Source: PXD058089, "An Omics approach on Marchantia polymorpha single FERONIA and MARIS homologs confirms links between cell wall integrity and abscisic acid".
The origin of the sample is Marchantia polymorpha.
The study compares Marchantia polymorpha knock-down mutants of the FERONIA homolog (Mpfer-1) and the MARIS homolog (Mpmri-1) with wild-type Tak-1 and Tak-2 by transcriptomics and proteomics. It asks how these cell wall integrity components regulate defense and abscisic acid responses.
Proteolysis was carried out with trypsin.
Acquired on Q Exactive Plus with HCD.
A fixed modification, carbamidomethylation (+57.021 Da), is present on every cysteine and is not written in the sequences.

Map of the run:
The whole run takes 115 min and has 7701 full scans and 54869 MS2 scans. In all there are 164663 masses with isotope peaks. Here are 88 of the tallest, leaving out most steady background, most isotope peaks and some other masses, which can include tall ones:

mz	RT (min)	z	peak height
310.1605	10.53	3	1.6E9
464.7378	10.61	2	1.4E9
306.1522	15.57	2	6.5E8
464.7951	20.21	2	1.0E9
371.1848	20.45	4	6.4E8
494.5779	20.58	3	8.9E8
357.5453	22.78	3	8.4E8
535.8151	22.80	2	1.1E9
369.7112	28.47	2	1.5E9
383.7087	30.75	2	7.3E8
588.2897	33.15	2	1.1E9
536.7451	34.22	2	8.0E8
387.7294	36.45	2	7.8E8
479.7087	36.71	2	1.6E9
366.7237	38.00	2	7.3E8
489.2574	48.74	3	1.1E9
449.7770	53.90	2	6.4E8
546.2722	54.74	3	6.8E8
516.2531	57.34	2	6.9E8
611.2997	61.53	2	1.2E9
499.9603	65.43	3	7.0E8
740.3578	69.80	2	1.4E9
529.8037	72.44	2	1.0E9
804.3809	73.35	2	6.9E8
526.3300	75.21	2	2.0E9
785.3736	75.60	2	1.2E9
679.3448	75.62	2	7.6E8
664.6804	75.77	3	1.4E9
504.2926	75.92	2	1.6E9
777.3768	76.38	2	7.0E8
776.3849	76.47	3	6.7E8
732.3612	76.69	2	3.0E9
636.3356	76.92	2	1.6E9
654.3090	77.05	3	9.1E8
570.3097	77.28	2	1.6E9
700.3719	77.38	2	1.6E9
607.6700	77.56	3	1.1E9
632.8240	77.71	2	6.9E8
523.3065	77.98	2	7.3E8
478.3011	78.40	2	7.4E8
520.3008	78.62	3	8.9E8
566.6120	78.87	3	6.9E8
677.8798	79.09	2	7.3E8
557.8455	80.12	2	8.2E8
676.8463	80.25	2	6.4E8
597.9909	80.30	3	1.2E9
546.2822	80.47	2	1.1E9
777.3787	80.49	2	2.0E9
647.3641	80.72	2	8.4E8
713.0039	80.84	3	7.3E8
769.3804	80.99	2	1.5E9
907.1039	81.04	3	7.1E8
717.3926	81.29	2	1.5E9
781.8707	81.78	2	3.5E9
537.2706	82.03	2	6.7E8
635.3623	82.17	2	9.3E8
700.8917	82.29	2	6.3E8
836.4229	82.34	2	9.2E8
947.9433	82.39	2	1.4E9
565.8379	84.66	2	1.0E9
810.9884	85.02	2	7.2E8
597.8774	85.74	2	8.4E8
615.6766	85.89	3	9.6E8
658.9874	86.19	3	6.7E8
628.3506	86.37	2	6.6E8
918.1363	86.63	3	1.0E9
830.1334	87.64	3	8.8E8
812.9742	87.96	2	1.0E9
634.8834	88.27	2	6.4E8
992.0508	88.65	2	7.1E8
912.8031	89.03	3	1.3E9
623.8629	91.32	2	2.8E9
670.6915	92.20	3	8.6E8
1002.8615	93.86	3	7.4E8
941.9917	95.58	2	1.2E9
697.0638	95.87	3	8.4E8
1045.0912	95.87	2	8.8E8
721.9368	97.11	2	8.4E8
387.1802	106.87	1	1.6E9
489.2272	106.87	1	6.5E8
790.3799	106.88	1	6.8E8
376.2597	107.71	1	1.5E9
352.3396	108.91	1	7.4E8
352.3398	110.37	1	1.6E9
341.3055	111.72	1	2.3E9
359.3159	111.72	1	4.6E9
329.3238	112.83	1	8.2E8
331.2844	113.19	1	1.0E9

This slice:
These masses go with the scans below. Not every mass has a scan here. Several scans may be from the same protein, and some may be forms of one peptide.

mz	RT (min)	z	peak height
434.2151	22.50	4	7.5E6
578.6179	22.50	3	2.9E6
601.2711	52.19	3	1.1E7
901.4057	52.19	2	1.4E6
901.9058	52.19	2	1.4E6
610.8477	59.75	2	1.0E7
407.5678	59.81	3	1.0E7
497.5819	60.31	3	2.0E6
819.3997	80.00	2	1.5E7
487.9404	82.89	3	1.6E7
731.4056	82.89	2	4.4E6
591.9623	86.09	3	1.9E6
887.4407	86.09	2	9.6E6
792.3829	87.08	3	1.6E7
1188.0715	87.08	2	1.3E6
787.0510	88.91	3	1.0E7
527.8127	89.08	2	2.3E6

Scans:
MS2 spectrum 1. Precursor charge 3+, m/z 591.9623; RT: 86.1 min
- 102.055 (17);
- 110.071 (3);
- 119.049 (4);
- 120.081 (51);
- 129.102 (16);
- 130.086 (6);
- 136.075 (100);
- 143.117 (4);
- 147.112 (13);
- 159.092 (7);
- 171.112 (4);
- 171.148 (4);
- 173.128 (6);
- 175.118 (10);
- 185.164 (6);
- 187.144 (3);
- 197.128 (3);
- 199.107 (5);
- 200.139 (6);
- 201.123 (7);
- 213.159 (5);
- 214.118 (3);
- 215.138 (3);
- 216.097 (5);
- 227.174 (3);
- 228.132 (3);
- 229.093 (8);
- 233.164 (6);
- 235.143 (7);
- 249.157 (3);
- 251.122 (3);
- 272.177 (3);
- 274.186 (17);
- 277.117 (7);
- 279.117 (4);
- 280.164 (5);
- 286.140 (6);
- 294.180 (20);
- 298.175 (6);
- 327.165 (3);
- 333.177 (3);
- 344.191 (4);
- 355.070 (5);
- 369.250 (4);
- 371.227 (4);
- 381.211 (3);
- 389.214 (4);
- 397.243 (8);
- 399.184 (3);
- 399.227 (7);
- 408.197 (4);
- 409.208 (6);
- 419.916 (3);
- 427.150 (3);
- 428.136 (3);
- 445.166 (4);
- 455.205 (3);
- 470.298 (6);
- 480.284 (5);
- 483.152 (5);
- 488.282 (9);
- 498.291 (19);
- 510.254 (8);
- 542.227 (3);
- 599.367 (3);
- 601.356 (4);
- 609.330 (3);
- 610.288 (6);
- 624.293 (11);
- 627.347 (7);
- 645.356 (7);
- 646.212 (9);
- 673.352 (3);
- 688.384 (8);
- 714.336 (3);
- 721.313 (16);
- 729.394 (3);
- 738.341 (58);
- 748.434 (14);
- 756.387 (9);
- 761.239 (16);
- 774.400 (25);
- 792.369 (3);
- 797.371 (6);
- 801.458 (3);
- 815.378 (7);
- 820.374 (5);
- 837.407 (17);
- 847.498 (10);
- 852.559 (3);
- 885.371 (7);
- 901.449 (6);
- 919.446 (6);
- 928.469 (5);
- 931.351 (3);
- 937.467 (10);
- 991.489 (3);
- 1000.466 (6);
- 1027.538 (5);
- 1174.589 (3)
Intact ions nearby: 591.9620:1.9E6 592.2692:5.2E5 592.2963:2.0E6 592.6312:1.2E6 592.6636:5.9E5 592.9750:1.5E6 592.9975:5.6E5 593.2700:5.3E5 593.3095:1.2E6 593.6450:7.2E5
Candidates, best first:
#1 TPSLVFEYVNNTDFK (confidence 99%)
Marked peaks: imm. Y (136.075), y6 (738.341), imm. F (120.081), b7 (774.400), y2 (294.180), b5 (498.291), y7 (837.407), imm. E (102.055), y1-H2O (129.102), y6-NH3 (721.313), y1 (147.112), y5 (624.293), b8 (937.467), b7-H2O (756.387), y4 (510.254), int(NN) (229.093), int(PSLV) (397.243), b6 (645.356), int(SL) (201.123), int(FE) (277.117), b6-H2O (627.347), b4 (399.227), y8 (1000.466), a5 (470.298), y3 (409.208), y1-NH3 (130.086), int(SL-CO) (173.128), int(LV-CO) (185.164), int(PSL) (298.175), b3 (286.140), b8-H2O (919.446), b5-H2O (480.284), int(PSL-H2O) (280.164), y7-NH3 (820.374), b2 (199.107), int(LV) (213.159), int(NT) (216.097), a4 (371.227), int(NNTD) (445.166), a2 (171.112), int(PSLVFE) (673.352), b4-H2O (381.211), int(VN) (214.118)

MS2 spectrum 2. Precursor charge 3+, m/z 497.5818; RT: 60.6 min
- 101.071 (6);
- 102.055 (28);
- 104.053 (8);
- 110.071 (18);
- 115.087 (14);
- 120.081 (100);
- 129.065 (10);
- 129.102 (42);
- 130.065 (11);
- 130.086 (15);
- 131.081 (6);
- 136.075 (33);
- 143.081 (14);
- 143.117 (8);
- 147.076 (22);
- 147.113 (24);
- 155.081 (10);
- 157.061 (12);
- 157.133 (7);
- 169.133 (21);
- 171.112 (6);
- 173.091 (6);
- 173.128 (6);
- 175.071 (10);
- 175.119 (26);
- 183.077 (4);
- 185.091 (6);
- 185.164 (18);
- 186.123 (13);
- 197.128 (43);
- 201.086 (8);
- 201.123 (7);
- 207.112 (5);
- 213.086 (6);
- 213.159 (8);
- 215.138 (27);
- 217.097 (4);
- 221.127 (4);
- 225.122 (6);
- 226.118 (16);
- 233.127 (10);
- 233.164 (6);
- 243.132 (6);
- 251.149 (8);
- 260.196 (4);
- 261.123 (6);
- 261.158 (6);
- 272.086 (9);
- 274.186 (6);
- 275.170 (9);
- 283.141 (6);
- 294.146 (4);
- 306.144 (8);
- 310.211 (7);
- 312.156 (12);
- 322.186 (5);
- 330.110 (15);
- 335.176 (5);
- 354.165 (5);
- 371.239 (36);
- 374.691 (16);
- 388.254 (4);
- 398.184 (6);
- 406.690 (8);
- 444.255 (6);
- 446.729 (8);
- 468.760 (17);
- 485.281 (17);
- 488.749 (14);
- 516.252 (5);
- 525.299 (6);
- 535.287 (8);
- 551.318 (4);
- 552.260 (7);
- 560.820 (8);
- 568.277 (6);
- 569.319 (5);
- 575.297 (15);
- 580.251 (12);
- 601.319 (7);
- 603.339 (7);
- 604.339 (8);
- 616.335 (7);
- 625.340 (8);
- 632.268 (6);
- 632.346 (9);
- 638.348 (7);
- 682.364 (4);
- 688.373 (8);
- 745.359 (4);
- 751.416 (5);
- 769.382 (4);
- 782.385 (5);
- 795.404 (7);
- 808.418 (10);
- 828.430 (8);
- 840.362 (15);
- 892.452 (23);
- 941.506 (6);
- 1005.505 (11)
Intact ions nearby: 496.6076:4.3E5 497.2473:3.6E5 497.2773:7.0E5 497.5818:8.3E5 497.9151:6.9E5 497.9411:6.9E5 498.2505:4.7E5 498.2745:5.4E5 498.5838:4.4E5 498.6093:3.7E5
Candidates, best first:
#1 EAM[Oxidation]LHPYFNPVR as its M+1 isotope (confidence 98%)
Marked peaks: imm. F (120.081), y3 (371.239), imm. Y (136.075), a1 (102.055), y1 (175.119), imm. H (110.071), y4 (485.281), b3-H2O (330.110), b7-H2O (840.362), y3++ (186.123), b5-H2O (580.251), y5 (632.346), b2 (201.086), imm. M (104.053), y6 (795.404), y2 (274.186), a2 (173.091), int(M[Oxidation]LH) (398.184), precursor++ (745.359), b2-H2O (183.077)

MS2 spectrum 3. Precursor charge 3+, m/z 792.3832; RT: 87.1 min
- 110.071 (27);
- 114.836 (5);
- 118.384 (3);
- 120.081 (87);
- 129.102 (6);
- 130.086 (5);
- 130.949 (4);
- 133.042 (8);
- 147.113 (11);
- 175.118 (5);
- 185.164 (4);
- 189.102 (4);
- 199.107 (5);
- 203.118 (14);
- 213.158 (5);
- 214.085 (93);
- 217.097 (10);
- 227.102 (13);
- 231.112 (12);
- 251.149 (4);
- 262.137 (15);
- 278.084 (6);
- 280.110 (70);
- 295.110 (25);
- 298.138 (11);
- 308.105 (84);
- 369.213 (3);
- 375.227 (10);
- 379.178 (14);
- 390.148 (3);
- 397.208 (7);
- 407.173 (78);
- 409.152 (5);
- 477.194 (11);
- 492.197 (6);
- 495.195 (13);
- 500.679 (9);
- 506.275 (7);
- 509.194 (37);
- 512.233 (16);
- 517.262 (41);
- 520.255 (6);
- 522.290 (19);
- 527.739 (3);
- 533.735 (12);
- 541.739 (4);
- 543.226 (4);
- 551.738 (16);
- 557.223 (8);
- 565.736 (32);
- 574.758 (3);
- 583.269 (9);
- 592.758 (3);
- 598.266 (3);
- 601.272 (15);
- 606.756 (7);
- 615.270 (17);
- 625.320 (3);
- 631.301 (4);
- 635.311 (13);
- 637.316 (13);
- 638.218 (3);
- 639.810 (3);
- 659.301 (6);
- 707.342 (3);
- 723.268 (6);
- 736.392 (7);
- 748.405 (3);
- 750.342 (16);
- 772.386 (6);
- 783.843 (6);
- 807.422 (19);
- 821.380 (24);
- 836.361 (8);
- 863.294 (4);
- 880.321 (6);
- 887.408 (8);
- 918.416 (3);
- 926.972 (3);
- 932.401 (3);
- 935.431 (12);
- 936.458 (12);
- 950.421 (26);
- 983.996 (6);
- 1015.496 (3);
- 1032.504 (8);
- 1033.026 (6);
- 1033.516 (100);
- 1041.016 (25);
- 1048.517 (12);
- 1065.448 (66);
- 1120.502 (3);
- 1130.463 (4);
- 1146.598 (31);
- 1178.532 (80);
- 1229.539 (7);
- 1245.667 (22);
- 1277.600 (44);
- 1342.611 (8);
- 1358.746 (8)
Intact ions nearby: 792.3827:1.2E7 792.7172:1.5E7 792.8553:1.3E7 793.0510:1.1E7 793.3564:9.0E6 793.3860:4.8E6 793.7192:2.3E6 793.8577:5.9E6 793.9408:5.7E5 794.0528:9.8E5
Candidates, best first:
#1 FM[Oxidation]NNDNQHLVLPEAVDFLDK (confidence 99%)
Marked peaks: y9 (1033.516), imm. F (120.081), y9++ (517.262), b8++ (509.194), b9++ (565.736), y10 (1146.598), imm. H (110.071), b2 (295.110), y18++ (1041.016), y11 (1245.667), y7 (807.422), y4 (522.290), b10++ (615.270), int(PEAVD) (512.233), y2 (262.137), int(DNQH) (495.195), int(PE) (227.102), y5 (637.316), y8 (936.458), b2-CH4SO (231.112), int(PEA) (298.138), y1 (147.113), b8-NH3++ (500.679), b9-NH3++ (557.223), y12 (1358.746), b11 (1342.611), y18-NH3++ (1032.504), int(PEAV) (397.208), b10-NH3++ (606.756), b10 (1229.539), int(PEAVDF) (659.301), b7 (880.321), y1-H2O (129.102), y17++ (983.996), int(PE-CO) (199.107), int(LV) (213.158), y1-NH3 (130.086), b3 (409.152), b9 (1130.463), int(LV-CO) (185.164), b7-NH3 (863.294), int(HL) (251.149), b16-H2O++ (918.416), y16++ (926.972), b5 (638.218), y9-H2O (1015.496), y13++ (748.405)

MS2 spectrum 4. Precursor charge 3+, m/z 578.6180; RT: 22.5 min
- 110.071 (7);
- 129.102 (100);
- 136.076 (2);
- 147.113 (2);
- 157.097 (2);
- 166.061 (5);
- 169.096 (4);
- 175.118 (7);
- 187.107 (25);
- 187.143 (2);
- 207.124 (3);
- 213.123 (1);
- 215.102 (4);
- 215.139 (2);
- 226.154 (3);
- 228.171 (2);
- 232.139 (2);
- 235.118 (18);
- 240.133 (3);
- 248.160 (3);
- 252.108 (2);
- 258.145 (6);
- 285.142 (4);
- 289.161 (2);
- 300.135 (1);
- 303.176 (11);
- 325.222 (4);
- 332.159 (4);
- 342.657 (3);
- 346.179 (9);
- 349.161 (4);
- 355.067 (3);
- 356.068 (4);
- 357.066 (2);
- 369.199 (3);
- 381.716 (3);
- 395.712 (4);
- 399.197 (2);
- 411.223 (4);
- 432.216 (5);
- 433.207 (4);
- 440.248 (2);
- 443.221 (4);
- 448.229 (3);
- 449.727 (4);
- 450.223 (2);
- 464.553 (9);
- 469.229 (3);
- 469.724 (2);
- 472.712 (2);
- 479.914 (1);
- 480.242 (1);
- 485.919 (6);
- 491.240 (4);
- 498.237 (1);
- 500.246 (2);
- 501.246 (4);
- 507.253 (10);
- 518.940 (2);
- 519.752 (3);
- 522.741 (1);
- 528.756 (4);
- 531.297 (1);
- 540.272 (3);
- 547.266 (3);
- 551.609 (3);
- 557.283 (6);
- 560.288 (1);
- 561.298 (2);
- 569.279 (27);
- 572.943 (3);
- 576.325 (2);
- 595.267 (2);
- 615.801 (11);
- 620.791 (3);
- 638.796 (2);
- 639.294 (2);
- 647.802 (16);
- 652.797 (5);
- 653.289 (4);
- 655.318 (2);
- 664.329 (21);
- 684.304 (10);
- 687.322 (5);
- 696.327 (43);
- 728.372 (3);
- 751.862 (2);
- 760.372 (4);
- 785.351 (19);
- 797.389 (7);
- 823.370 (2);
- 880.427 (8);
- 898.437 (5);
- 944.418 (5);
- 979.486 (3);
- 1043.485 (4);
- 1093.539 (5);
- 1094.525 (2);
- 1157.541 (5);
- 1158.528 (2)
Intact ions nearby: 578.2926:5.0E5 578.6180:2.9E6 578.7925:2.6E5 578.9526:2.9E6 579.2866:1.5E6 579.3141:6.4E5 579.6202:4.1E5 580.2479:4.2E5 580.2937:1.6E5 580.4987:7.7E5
Candidates, best first:
#1 DVKPHNVM[Oxidation]IDHEQR (confidence 99%)
Marked peaks: y11++ (696.327), y4 (569.279), a2 (187.107), y11-CH4SO++ (664.329), y10++ (647.802), y10-CH4SO++ (615.801), y2 (303.176), y5 (684.304), y12+++ (507.253), b6++ (346.179), y11+++ (464.553), y7-CH4SO (880.427), imm. H (110.071), y6 (797.389), y1 (175.118), precursor-CH4SO+++ (557.283), y3 (432.216), y9-CH4SO (1093.539), y9 (1157.541), y7 (944.418), y11-H2O++ (687.322), b7++ (395.712), y8 (1043.485), y12++ (760.372), y4++ (285.142), b2 (215.102), int(PHN) (349.161), int(VKP) (325.222), y12-CH4SO++ (728.372), y13+++ (540.272), b8++ (469.229), int(PHNV) (448.229), y8-CH4SO (979.486), precursor-NH3+++ (572.943), y5++ (342.657), y7++ (472.712), int(PHNVM[Oxidation]) (595.267), y10-NH3++ (639.294), b5++ (289.161), y6++ (399.197), y10-H2O++ (638.796), y12-NH3++ (751.862), b4 (440.248), b5-NH3 (560.288)

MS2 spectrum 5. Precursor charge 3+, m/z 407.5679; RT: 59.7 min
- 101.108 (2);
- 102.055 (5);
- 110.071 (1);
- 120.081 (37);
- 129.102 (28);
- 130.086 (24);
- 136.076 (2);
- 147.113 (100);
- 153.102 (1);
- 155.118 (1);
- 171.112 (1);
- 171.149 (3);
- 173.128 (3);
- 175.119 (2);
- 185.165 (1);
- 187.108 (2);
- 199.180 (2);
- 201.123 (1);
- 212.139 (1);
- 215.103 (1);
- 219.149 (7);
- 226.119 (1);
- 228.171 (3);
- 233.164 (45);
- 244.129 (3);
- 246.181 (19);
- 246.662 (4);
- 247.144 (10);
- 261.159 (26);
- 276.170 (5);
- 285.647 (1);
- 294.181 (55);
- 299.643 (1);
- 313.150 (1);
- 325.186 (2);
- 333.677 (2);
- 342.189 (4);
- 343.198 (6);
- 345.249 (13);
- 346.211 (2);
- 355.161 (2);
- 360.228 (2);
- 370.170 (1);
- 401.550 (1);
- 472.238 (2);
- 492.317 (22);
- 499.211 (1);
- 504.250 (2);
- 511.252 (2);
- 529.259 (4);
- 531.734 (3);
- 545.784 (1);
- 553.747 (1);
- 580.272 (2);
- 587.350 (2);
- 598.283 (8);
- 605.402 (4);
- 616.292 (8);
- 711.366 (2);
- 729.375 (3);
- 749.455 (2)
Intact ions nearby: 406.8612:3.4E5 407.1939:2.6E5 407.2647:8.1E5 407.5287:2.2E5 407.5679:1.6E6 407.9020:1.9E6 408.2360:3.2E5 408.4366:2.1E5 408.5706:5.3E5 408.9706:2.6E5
Candidates, best first:
#1 KDVEGSLFVVK (confidence 99%)
Marked peaks: y1 (147.113), int(LF-CO) (233.164), imm. F (120.081), y1-H2O (129.102), int(LF) (261.159), y1-NH3 (130.086), y4 (492.317), y2 (246.181), y3 (345.249), int(FV) (247.144), b6-H2O (598.283), b6 (616.292), int(FV-CO) (219.149), b3 (343.198), imm. E (102.055), y4++ (246.662), y5 (605.402), b5 (529.259), b2 (244.129), b7 (729.375), y3++ (173.128), y2-H2O (228.171), b7-H2O (711.366), int(LFV) (360.228), a1 (101.108), b4 (472.238), b3-H2O (325.186), y7 (749.455), b5-H2O (511.252), int(DV-CO) (187.108), int(FVV) (346.211), int(SL) (201.123), b2-H2O (226.119), int(DV) (215.103), b6-H2O++ (299.643)

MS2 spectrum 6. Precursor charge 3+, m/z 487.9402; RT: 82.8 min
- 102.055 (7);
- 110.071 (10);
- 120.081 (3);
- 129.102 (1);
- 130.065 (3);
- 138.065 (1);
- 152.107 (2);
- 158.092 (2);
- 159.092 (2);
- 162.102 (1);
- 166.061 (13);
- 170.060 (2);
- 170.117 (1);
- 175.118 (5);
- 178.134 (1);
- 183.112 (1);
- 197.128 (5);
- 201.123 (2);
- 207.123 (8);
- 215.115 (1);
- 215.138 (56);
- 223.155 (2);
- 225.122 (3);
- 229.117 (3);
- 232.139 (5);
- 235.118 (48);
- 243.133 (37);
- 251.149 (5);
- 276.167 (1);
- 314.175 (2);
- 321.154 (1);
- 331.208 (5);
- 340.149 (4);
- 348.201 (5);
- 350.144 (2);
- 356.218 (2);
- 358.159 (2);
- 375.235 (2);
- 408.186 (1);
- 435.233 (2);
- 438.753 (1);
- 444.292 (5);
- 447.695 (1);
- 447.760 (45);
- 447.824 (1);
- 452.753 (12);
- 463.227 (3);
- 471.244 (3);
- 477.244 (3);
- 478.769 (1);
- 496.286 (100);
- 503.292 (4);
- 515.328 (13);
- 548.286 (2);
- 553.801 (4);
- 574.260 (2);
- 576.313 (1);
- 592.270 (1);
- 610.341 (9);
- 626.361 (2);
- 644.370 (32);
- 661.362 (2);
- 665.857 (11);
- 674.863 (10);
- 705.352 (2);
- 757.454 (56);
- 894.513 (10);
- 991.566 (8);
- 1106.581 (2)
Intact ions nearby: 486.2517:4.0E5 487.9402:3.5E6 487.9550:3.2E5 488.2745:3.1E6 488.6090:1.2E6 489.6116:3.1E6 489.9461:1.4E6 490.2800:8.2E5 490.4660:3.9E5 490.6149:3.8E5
Candidates, best first:
#1 LELDPHLEALVGR (confidence 99%)
Marked peaks: y9++ (496.286), y7 (757.454), a2 (215.138), int(PH) (235.118), y8++ (447.760), b2 (243.133), y6 (644.370), y5 (515.328), y12-H2O++ (665.857), imm. H (110.071), y12++ (674.863), y8 (894.513), y11++ (610.341), int(PH-CO) (207.123), y9 (991.566), imm. E (102.055), y1 (175.118), int(HL) (251.149), y3 (331.208), y2 (232.139), int(PHL) (348.201), y4 (444.292), int(ELD-H2O) (340.149), y10++ (553.801), b2-H2O (225.122), b4 (471.244), int(PHLE) (477.244), int(LDPH) (463.227), int(LD) (229.117), int(HL-CO) (223.155), y6-NH3++ (314.175), int(DPH) (350.144), int(LD-CO) (201.123), b3 (356.218), y1-NH3 (158.092), int(ELD) (358.159), b6 (705.352), int(PHLEAL) (661.362), y6-H2O (626.361), y2-NH3 (215.115), y8-H2O++ (438.753)

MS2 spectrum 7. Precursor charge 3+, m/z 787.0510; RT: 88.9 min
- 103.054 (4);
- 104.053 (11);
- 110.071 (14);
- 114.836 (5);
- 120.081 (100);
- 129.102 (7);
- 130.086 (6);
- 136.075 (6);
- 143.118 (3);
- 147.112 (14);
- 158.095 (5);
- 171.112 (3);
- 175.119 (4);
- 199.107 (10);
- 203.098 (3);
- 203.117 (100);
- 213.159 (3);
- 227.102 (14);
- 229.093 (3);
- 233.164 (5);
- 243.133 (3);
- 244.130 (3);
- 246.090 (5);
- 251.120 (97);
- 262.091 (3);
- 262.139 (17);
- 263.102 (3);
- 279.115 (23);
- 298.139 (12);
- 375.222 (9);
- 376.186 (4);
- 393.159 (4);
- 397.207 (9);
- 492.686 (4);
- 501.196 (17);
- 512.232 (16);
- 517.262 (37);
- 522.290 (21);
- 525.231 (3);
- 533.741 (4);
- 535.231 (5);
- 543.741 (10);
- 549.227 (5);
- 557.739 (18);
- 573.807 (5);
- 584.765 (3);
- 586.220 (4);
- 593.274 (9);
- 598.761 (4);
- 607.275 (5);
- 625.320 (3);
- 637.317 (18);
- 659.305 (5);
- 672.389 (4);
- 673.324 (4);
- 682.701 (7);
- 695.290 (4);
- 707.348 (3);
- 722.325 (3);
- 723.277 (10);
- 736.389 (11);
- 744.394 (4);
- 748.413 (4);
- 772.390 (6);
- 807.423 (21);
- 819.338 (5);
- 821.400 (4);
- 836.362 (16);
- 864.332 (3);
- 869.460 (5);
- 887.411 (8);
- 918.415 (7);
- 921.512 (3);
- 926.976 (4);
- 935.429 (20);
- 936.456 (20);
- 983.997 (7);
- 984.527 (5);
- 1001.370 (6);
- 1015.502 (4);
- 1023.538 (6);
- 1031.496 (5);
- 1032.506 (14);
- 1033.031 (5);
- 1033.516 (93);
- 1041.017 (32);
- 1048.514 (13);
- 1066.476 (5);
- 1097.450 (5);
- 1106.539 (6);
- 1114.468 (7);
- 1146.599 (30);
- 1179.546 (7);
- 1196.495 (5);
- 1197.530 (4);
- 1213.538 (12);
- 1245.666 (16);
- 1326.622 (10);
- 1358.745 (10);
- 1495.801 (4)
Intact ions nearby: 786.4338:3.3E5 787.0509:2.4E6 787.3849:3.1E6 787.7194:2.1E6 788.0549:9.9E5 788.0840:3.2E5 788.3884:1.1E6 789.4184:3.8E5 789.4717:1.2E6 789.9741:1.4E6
Against scan 3, this peptide measures about 16.00 Da lighter. Recurring here: that scan's y9++, y10, y11, y12, y13++, y16++, y17++ and y18++. Shifted by that mass, divided by the ion's charge: that scan's b2 to 279.115, b3 to 393.159, b7 to 864.332, b8++ to 501.196, b9 to 1114.468.
Candidates, best first:
#1 FMNNDNQHLVLPEAVDFLDK (confidence 99%)
Marked peaks: imm. F (120.081), a2 (251.120), y9 (1033.516), y9++ (517.262), y18++ (1041.017), y10 (1146.599), b2 (279.115), y4 (522.290), y7 (807.423), y8 (936.456), b9++ (557.739), y5 (637.317), y2 (262.139), b8++ (501.196), y11 (1245.666), int(PEAVD) (512.232), imm. H (110.071), y18-NH3++ (1032.506), y1 (147.112), int(PE) (227.102), int(PEA) (298.139), b10 (1213.538), y6 (736.389), imm. M (104.053), y12 (1358.745), b11 (1326.622), int(PE-CO) (199.107), y3 (375.222), int(PEAV) (397.207), y1-H2O (129.102), y17++ (983.997), b9 (1114.468), y1-NH3 (130.086), y19++ (1106.539), y15++ (869.460), b9-NH3 (1097.450), y10++ (573.807), int(MN) (246.090), b10++ (607.275), int(PEAVDF) (659.305), b9-NH3++ (549.227), b3 (393.159), y16++ (926.976), y13 (1495.801), int(DFL) (376.186), y9-H2O (1015.502), b8-NH3++ (492.686), b10-NH3++ (598.761), y13++ (748.413), int(AV) (171.112), y2-H2O (244.130), int(LV) (213.159), int(NN) (229.093), int(DF) (263.102), int(AV-CO) (143.118), b7 (864.332)

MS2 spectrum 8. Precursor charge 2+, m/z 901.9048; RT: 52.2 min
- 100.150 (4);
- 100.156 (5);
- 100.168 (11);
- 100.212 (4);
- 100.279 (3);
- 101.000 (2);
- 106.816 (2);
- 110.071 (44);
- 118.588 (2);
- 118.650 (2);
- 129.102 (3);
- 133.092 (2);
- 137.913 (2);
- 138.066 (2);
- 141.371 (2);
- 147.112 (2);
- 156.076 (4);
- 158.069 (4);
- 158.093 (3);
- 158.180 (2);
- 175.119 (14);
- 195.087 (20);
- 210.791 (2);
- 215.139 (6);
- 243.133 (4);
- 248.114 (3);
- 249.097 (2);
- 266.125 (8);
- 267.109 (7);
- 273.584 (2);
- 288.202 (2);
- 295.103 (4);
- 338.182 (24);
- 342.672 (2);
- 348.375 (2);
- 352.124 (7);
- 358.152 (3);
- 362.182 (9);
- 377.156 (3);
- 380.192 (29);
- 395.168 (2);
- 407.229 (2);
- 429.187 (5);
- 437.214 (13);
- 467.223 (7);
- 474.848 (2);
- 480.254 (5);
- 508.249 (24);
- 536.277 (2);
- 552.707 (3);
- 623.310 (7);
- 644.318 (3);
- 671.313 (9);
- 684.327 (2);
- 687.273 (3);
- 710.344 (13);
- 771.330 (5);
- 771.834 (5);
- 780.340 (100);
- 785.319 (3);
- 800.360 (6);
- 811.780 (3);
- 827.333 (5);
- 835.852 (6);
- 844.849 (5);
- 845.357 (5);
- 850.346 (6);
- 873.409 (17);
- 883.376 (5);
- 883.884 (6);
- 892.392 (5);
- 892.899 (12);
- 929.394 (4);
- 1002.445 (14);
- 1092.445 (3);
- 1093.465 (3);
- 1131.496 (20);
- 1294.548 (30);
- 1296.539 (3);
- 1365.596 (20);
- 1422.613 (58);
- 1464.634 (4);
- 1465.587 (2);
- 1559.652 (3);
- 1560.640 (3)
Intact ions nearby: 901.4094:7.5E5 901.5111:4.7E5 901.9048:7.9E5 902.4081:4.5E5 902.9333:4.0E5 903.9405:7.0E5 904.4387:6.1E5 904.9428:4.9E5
Candidates, best first:
#1 LEHGAYEEYSGVEYR as its M+1 isotope (confidence 99%)
Marked peaks: y13++ (780.340), y12 (1422.613), imm. H (110.071), y10 (1294.548), b3 (380.192), y2 (338.182), b5 (508.249), y11 (1365.596), int(HG) (195.087), y9 (1131.496), y7 (873.409), y8 (1002.445), y1 (175.119), b4 (437.214), y6 (710.344), precursor-NH3++ (892.899), b6 (671.313), b3-H2O (362.182), int(HGA) (266.125), y5 (623.310), int(EH) (267.109), y3 (467.223), b7 (800.360), a2 (215.139), y14-H2O++ (835.852), precursor-H2O++ (892.392), y14++ M+1 (845.357), y13-NH3++ (771.834), a5 (480.254), int(HGAY) (429.187), y13-H2O++ (771.330), y14++ (844.849), b2 (243.133), b13 (1464.634), b8 (929.394), y13 (1559.652), y1-NH3 (158.093), b9 (1092.445), int(EH-H2O) (249.097), int(EHGA) (395.168)

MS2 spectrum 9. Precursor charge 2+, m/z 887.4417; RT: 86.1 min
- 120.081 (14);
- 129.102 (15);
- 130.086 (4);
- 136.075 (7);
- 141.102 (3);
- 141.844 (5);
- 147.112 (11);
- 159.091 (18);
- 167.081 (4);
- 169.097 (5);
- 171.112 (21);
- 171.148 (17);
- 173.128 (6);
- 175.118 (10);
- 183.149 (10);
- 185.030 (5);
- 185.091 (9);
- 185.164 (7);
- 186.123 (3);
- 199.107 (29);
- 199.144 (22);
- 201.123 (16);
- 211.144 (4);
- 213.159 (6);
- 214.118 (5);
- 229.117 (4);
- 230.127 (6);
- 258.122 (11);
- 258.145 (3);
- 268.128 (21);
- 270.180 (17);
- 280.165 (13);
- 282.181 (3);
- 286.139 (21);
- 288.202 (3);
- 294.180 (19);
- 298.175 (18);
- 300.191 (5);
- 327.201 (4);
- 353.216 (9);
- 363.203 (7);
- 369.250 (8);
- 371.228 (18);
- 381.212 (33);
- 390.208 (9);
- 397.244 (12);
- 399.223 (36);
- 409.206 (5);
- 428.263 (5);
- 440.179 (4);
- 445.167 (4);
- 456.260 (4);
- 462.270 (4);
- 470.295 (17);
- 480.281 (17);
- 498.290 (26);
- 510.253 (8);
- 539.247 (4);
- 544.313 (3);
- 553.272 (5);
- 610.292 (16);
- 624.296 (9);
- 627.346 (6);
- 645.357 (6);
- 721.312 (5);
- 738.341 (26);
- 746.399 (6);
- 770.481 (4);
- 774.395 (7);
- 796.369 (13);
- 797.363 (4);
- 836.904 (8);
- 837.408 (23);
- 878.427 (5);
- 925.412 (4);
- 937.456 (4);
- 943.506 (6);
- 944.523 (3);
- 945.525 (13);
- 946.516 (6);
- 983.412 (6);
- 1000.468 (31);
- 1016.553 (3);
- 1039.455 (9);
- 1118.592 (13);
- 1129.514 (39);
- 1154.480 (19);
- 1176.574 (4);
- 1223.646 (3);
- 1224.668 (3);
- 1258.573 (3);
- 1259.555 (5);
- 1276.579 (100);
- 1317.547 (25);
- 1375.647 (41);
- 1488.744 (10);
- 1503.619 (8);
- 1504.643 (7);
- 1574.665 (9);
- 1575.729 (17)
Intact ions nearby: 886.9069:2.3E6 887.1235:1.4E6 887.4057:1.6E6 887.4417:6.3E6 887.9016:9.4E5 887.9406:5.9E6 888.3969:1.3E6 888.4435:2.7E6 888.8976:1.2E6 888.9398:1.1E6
Same neutral mass as scan 1, in a different charge state and at about the same time. Recurring here: that scan's y1, y2, y3, y4, y5, y6, y7 and y8.
Candidates, best first:
#1 TPSLVFEYVNNTDFK (confidence 99%)
Marked peaks: y10 (1276.579), y11 (1375.647), y9 (1129.514), b4 (399.223), b4-H2O (381.212), y8 (1000.468), b2 (199.107), y6 (738.341), b5 (498.290), y7 (837.408), b3 (286.139), a2 (171.112), b3-H2O (268.128), y2 (294.180), int(PSL) (298.175), a4 (371.228), a5 (470.295), b5-H2O (480.281), int(SL) (201.123), y1-H2O (129.102), imm. F (120.081), int(PSL-H2O) (280.165), int(PSLV) (397.244), y1 (147.112), y12 (1488.744), y5 (624.296), int(PS) (185.091), y14++ (836.904), y4 (510.253), imm. Y (136.075), b7 (774.395), int(LV-CO) (185.164), int(LV) (213.159), int(SL-CO) (173.128), b6-H2O (627.346), b6 (645.357), y3 (409.206), y6-NH3 (721.312), int(VN) (214.118), int(SLV) (300.191), precursor-H2O++ (878.427), y10-NH3 (1259.555), y1-NH3 (130.086), b8 (937.456), int(FEY) (440.179), int(NNTD) (445.167), int(PS-H2O) (167.081), int(VFEY) (539.247), y10-H2O (1258.573), int(SLV-H2O) (282.181), int(PSLVF) (544.313), a3 (258.145), int(VN-CO) (186.123)
Probably co-isolated: VVAWYDNEWGYSQR/2 at m/z 886.91, with y1 (175.118), b2 (199.144), b3 (270.180), y3 (390.208), b4 (456.260), y4 (553.272), y5 (610.292), y6 (796.369), y7 (925.412), y8 (1039.455), y9 (1154.480), y10 (1317.547), y11 (1503.619), y12 (1574.665)

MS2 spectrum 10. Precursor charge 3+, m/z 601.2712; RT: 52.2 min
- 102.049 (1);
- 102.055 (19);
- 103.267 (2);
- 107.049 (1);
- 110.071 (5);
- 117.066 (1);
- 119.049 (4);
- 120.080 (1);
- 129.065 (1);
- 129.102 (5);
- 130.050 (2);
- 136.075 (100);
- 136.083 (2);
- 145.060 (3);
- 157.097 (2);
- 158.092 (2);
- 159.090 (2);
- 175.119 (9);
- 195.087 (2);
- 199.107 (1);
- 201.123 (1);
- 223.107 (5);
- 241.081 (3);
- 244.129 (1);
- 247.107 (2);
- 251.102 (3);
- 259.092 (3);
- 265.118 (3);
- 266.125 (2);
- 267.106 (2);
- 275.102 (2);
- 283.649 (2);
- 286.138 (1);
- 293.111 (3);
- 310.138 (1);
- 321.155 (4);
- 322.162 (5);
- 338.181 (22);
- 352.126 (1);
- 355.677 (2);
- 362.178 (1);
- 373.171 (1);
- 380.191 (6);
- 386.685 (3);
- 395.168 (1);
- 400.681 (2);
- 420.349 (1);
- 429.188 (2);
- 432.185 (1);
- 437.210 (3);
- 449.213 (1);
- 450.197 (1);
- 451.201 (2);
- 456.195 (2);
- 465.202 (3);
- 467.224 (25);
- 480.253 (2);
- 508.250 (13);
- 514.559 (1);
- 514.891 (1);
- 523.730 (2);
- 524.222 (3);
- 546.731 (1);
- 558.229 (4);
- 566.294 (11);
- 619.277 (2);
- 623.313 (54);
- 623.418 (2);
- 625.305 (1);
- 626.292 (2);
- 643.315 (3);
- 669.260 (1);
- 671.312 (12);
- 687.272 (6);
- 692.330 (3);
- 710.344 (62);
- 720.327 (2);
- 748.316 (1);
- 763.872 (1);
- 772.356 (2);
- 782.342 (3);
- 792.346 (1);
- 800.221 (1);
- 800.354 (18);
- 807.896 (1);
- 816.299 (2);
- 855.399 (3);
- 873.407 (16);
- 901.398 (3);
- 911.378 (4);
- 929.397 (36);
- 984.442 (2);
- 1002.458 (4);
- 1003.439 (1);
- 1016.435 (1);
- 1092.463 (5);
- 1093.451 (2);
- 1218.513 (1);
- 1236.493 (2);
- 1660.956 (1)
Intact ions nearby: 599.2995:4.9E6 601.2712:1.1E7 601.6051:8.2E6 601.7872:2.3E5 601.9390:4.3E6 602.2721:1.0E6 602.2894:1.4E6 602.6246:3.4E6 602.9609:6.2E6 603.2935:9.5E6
Candidates, best first:
#1 LEHGAYEEYSGVEYR (confidence 99%)
Marked peaks: imm. Y (136.075), y6 (710.344), y5 (623.313), b8 (929.397), y3 (467.224), y2 (338.181), imm. E (102.055), b7 (800.354), y7 (873.407), b5 (508.250), b6 (671.312), y4 (566.294), y1 (175.119), b3 (380.191), imm. H (110.071), b9 (1092.463), int(GV-CO) (129.102), int(YS-CO) (223.107), y8 (1002.458), b8-H2O (911.378), y2-NH3 (321.155), int(YE) (293.111), int(EE) (259.092), b8++ (465.202), precursor++ (901.398), b4 (437.210), int(EE-H2O) (241.081), int(YE-CO) (265.118), b7-H2O (782.342), y6-H2O (692.330), int(SG) (145.060), y7-H2O (855.399), a6 (643.315), int(YS) (251.102), y6++ (355.677), a5 (480.253), a7 (772.356), int(HGAY) (429.188), y4++ (283.649), int(HG) (195.087), b7++ (400.681), y1-NH3 (158.092), int(HGA) (266.125), y8-H2O (984.442), int(EH) (267.106), int(YE-H2O) (275.102), b8-H2O++ (456.195), int(GV) (157.097), b11-H2O (1218.513), int(GA) (129.065), int(SGV) (244.129), int(EHGA) (395.168), int(SG-CO) (117.066), y3-H2O (449.213), b3-H2O (362.178), b9++ (546.731), int(SGVE) (373.171), int(GVE) (286.138), y3-NH3 (450.197)

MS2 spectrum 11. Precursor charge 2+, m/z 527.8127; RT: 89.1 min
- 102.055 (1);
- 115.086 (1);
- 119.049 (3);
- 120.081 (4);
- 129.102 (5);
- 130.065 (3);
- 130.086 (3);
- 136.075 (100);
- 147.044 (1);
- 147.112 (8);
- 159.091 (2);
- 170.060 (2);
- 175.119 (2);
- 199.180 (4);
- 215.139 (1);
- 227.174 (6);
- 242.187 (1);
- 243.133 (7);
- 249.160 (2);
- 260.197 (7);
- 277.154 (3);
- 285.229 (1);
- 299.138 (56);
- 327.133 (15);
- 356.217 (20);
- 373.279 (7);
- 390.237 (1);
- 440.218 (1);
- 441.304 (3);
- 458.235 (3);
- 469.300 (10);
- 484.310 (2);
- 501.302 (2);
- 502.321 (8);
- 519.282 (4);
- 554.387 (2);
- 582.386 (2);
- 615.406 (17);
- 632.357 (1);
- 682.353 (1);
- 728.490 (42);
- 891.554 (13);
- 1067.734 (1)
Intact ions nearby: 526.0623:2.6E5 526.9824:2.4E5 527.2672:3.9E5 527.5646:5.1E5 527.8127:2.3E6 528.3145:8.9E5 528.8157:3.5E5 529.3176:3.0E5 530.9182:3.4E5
Candidates, best first:
#1 YYILELLK (confidence 99%)
Marked peaks: imm. Y (136.075), a2 (299.138), y6 (728.490), int(ILE) (356.217), y5 (615.406), b2 (327.133), y7 (891.554), int(ILEL) (469.300), y1 (147.112), y4 (502.321), y3 (373.279), int(LE) (243.133), y2 (260.197), int(IL) (227.174), y1-H2O (129.102), int(IL-CO) (199.180), int(YILE) (519.282), y1-NH3 (130.086), int(YI) (277.154), int(YI-CO) (249.160), y4-H2O (484.310), y2-H2O (242.187), b3 (440.218), int(YIL) (390.237), int(LE-CO) (215.139), imm. E (102.055)

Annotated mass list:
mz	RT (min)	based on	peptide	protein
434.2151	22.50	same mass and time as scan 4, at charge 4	DVKPHNVM[Oxidation]IDHEQR	non-specific serine/threonine protein kinase (A0A176W6M7)
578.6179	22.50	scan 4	DVKPHNVM[Oxidation]IDHEQR	non-specific serine/threonine protein kinase (A0A176W6M7)
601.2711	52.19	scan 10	LEHGAYEEYSGVEYR	Glycoside hydrolase family 31 N-terminal domain-containing protein (A0AAF6BR72)
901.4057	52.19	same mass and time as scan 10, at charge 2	LEHGAYEEYSGVEYR	Glycoside hydrolase family 31 N-terminal domain-containing protein (A0AAF6BR72)
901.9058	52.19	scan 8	LEHGAYEEYSGVEYR as its M+1 isotope	Glycoside hydrolase family 31 N-terminal domain-containing protein (A0AAF6BR72)
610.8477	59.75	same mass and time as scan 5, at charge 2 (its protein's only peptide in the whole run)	KDVEGSLFVVK	WH1 domain-containing protein (A0A176WM05) (rests on one peptide)
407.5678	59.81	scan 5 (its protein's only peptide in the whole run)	KDVEGSLFVVK	WH1 domain-containing protein (A0A176WM05) (rests on one peptide)
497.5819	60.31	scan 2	EAM[Oxidation]LHPYFNPVR as its M+1 isotope	non-specific serine/threonine protein kinase (A0A176W6M7)
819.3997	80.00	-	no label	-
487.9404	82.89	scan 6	LELDPHLEALVGR	non-specific serine/threonine protein kinase (A0A176W6M7)
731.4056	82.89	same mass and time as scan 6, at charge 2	LELDPHLEALVGR	non-specific serine/threonine protein kinase (A0A176W6M7)
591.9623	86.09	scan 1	TPSLVFEYVNNTDFK	non-specific serine/threonine protein kinase (A0A176W6M7)
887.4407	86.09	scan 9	TPSLVFEYVNNTDFK	non-specific serine/threonine protein kinase (A0A176W6M7)
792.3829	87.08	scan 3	FM[Oxidation]NNDNQHLVLPEAVDFLDK	non-specific serine/threonine protein kinase (A0A176W6M7)
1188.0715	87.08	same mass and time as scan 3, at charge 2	FM[Oxidation]NNDNQHLVLPEAVDFLDK	non-specific serine/threonine protein kinase (A0A176W6M7)
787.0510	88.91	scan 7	FMNNDNQHLVLPEAVDFLDK	non-specific serine/threonine protein kinase (A0A176W6M7)
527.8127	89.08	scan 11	YYILELLK	non-specific serine/threonine protein kinase (A0A176W6M7)

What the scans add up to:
- Scans 1, 2, 3, 4, 6, 7, 9 and 11: 6 peptides of non-specific serine/threonine protein kinase (AXG93_1617s1020, A0A176W6M7). These scans cover residues 191-205, 218-225, 239-252, 346-358, 367-386 and 400-411 of its 422 residues.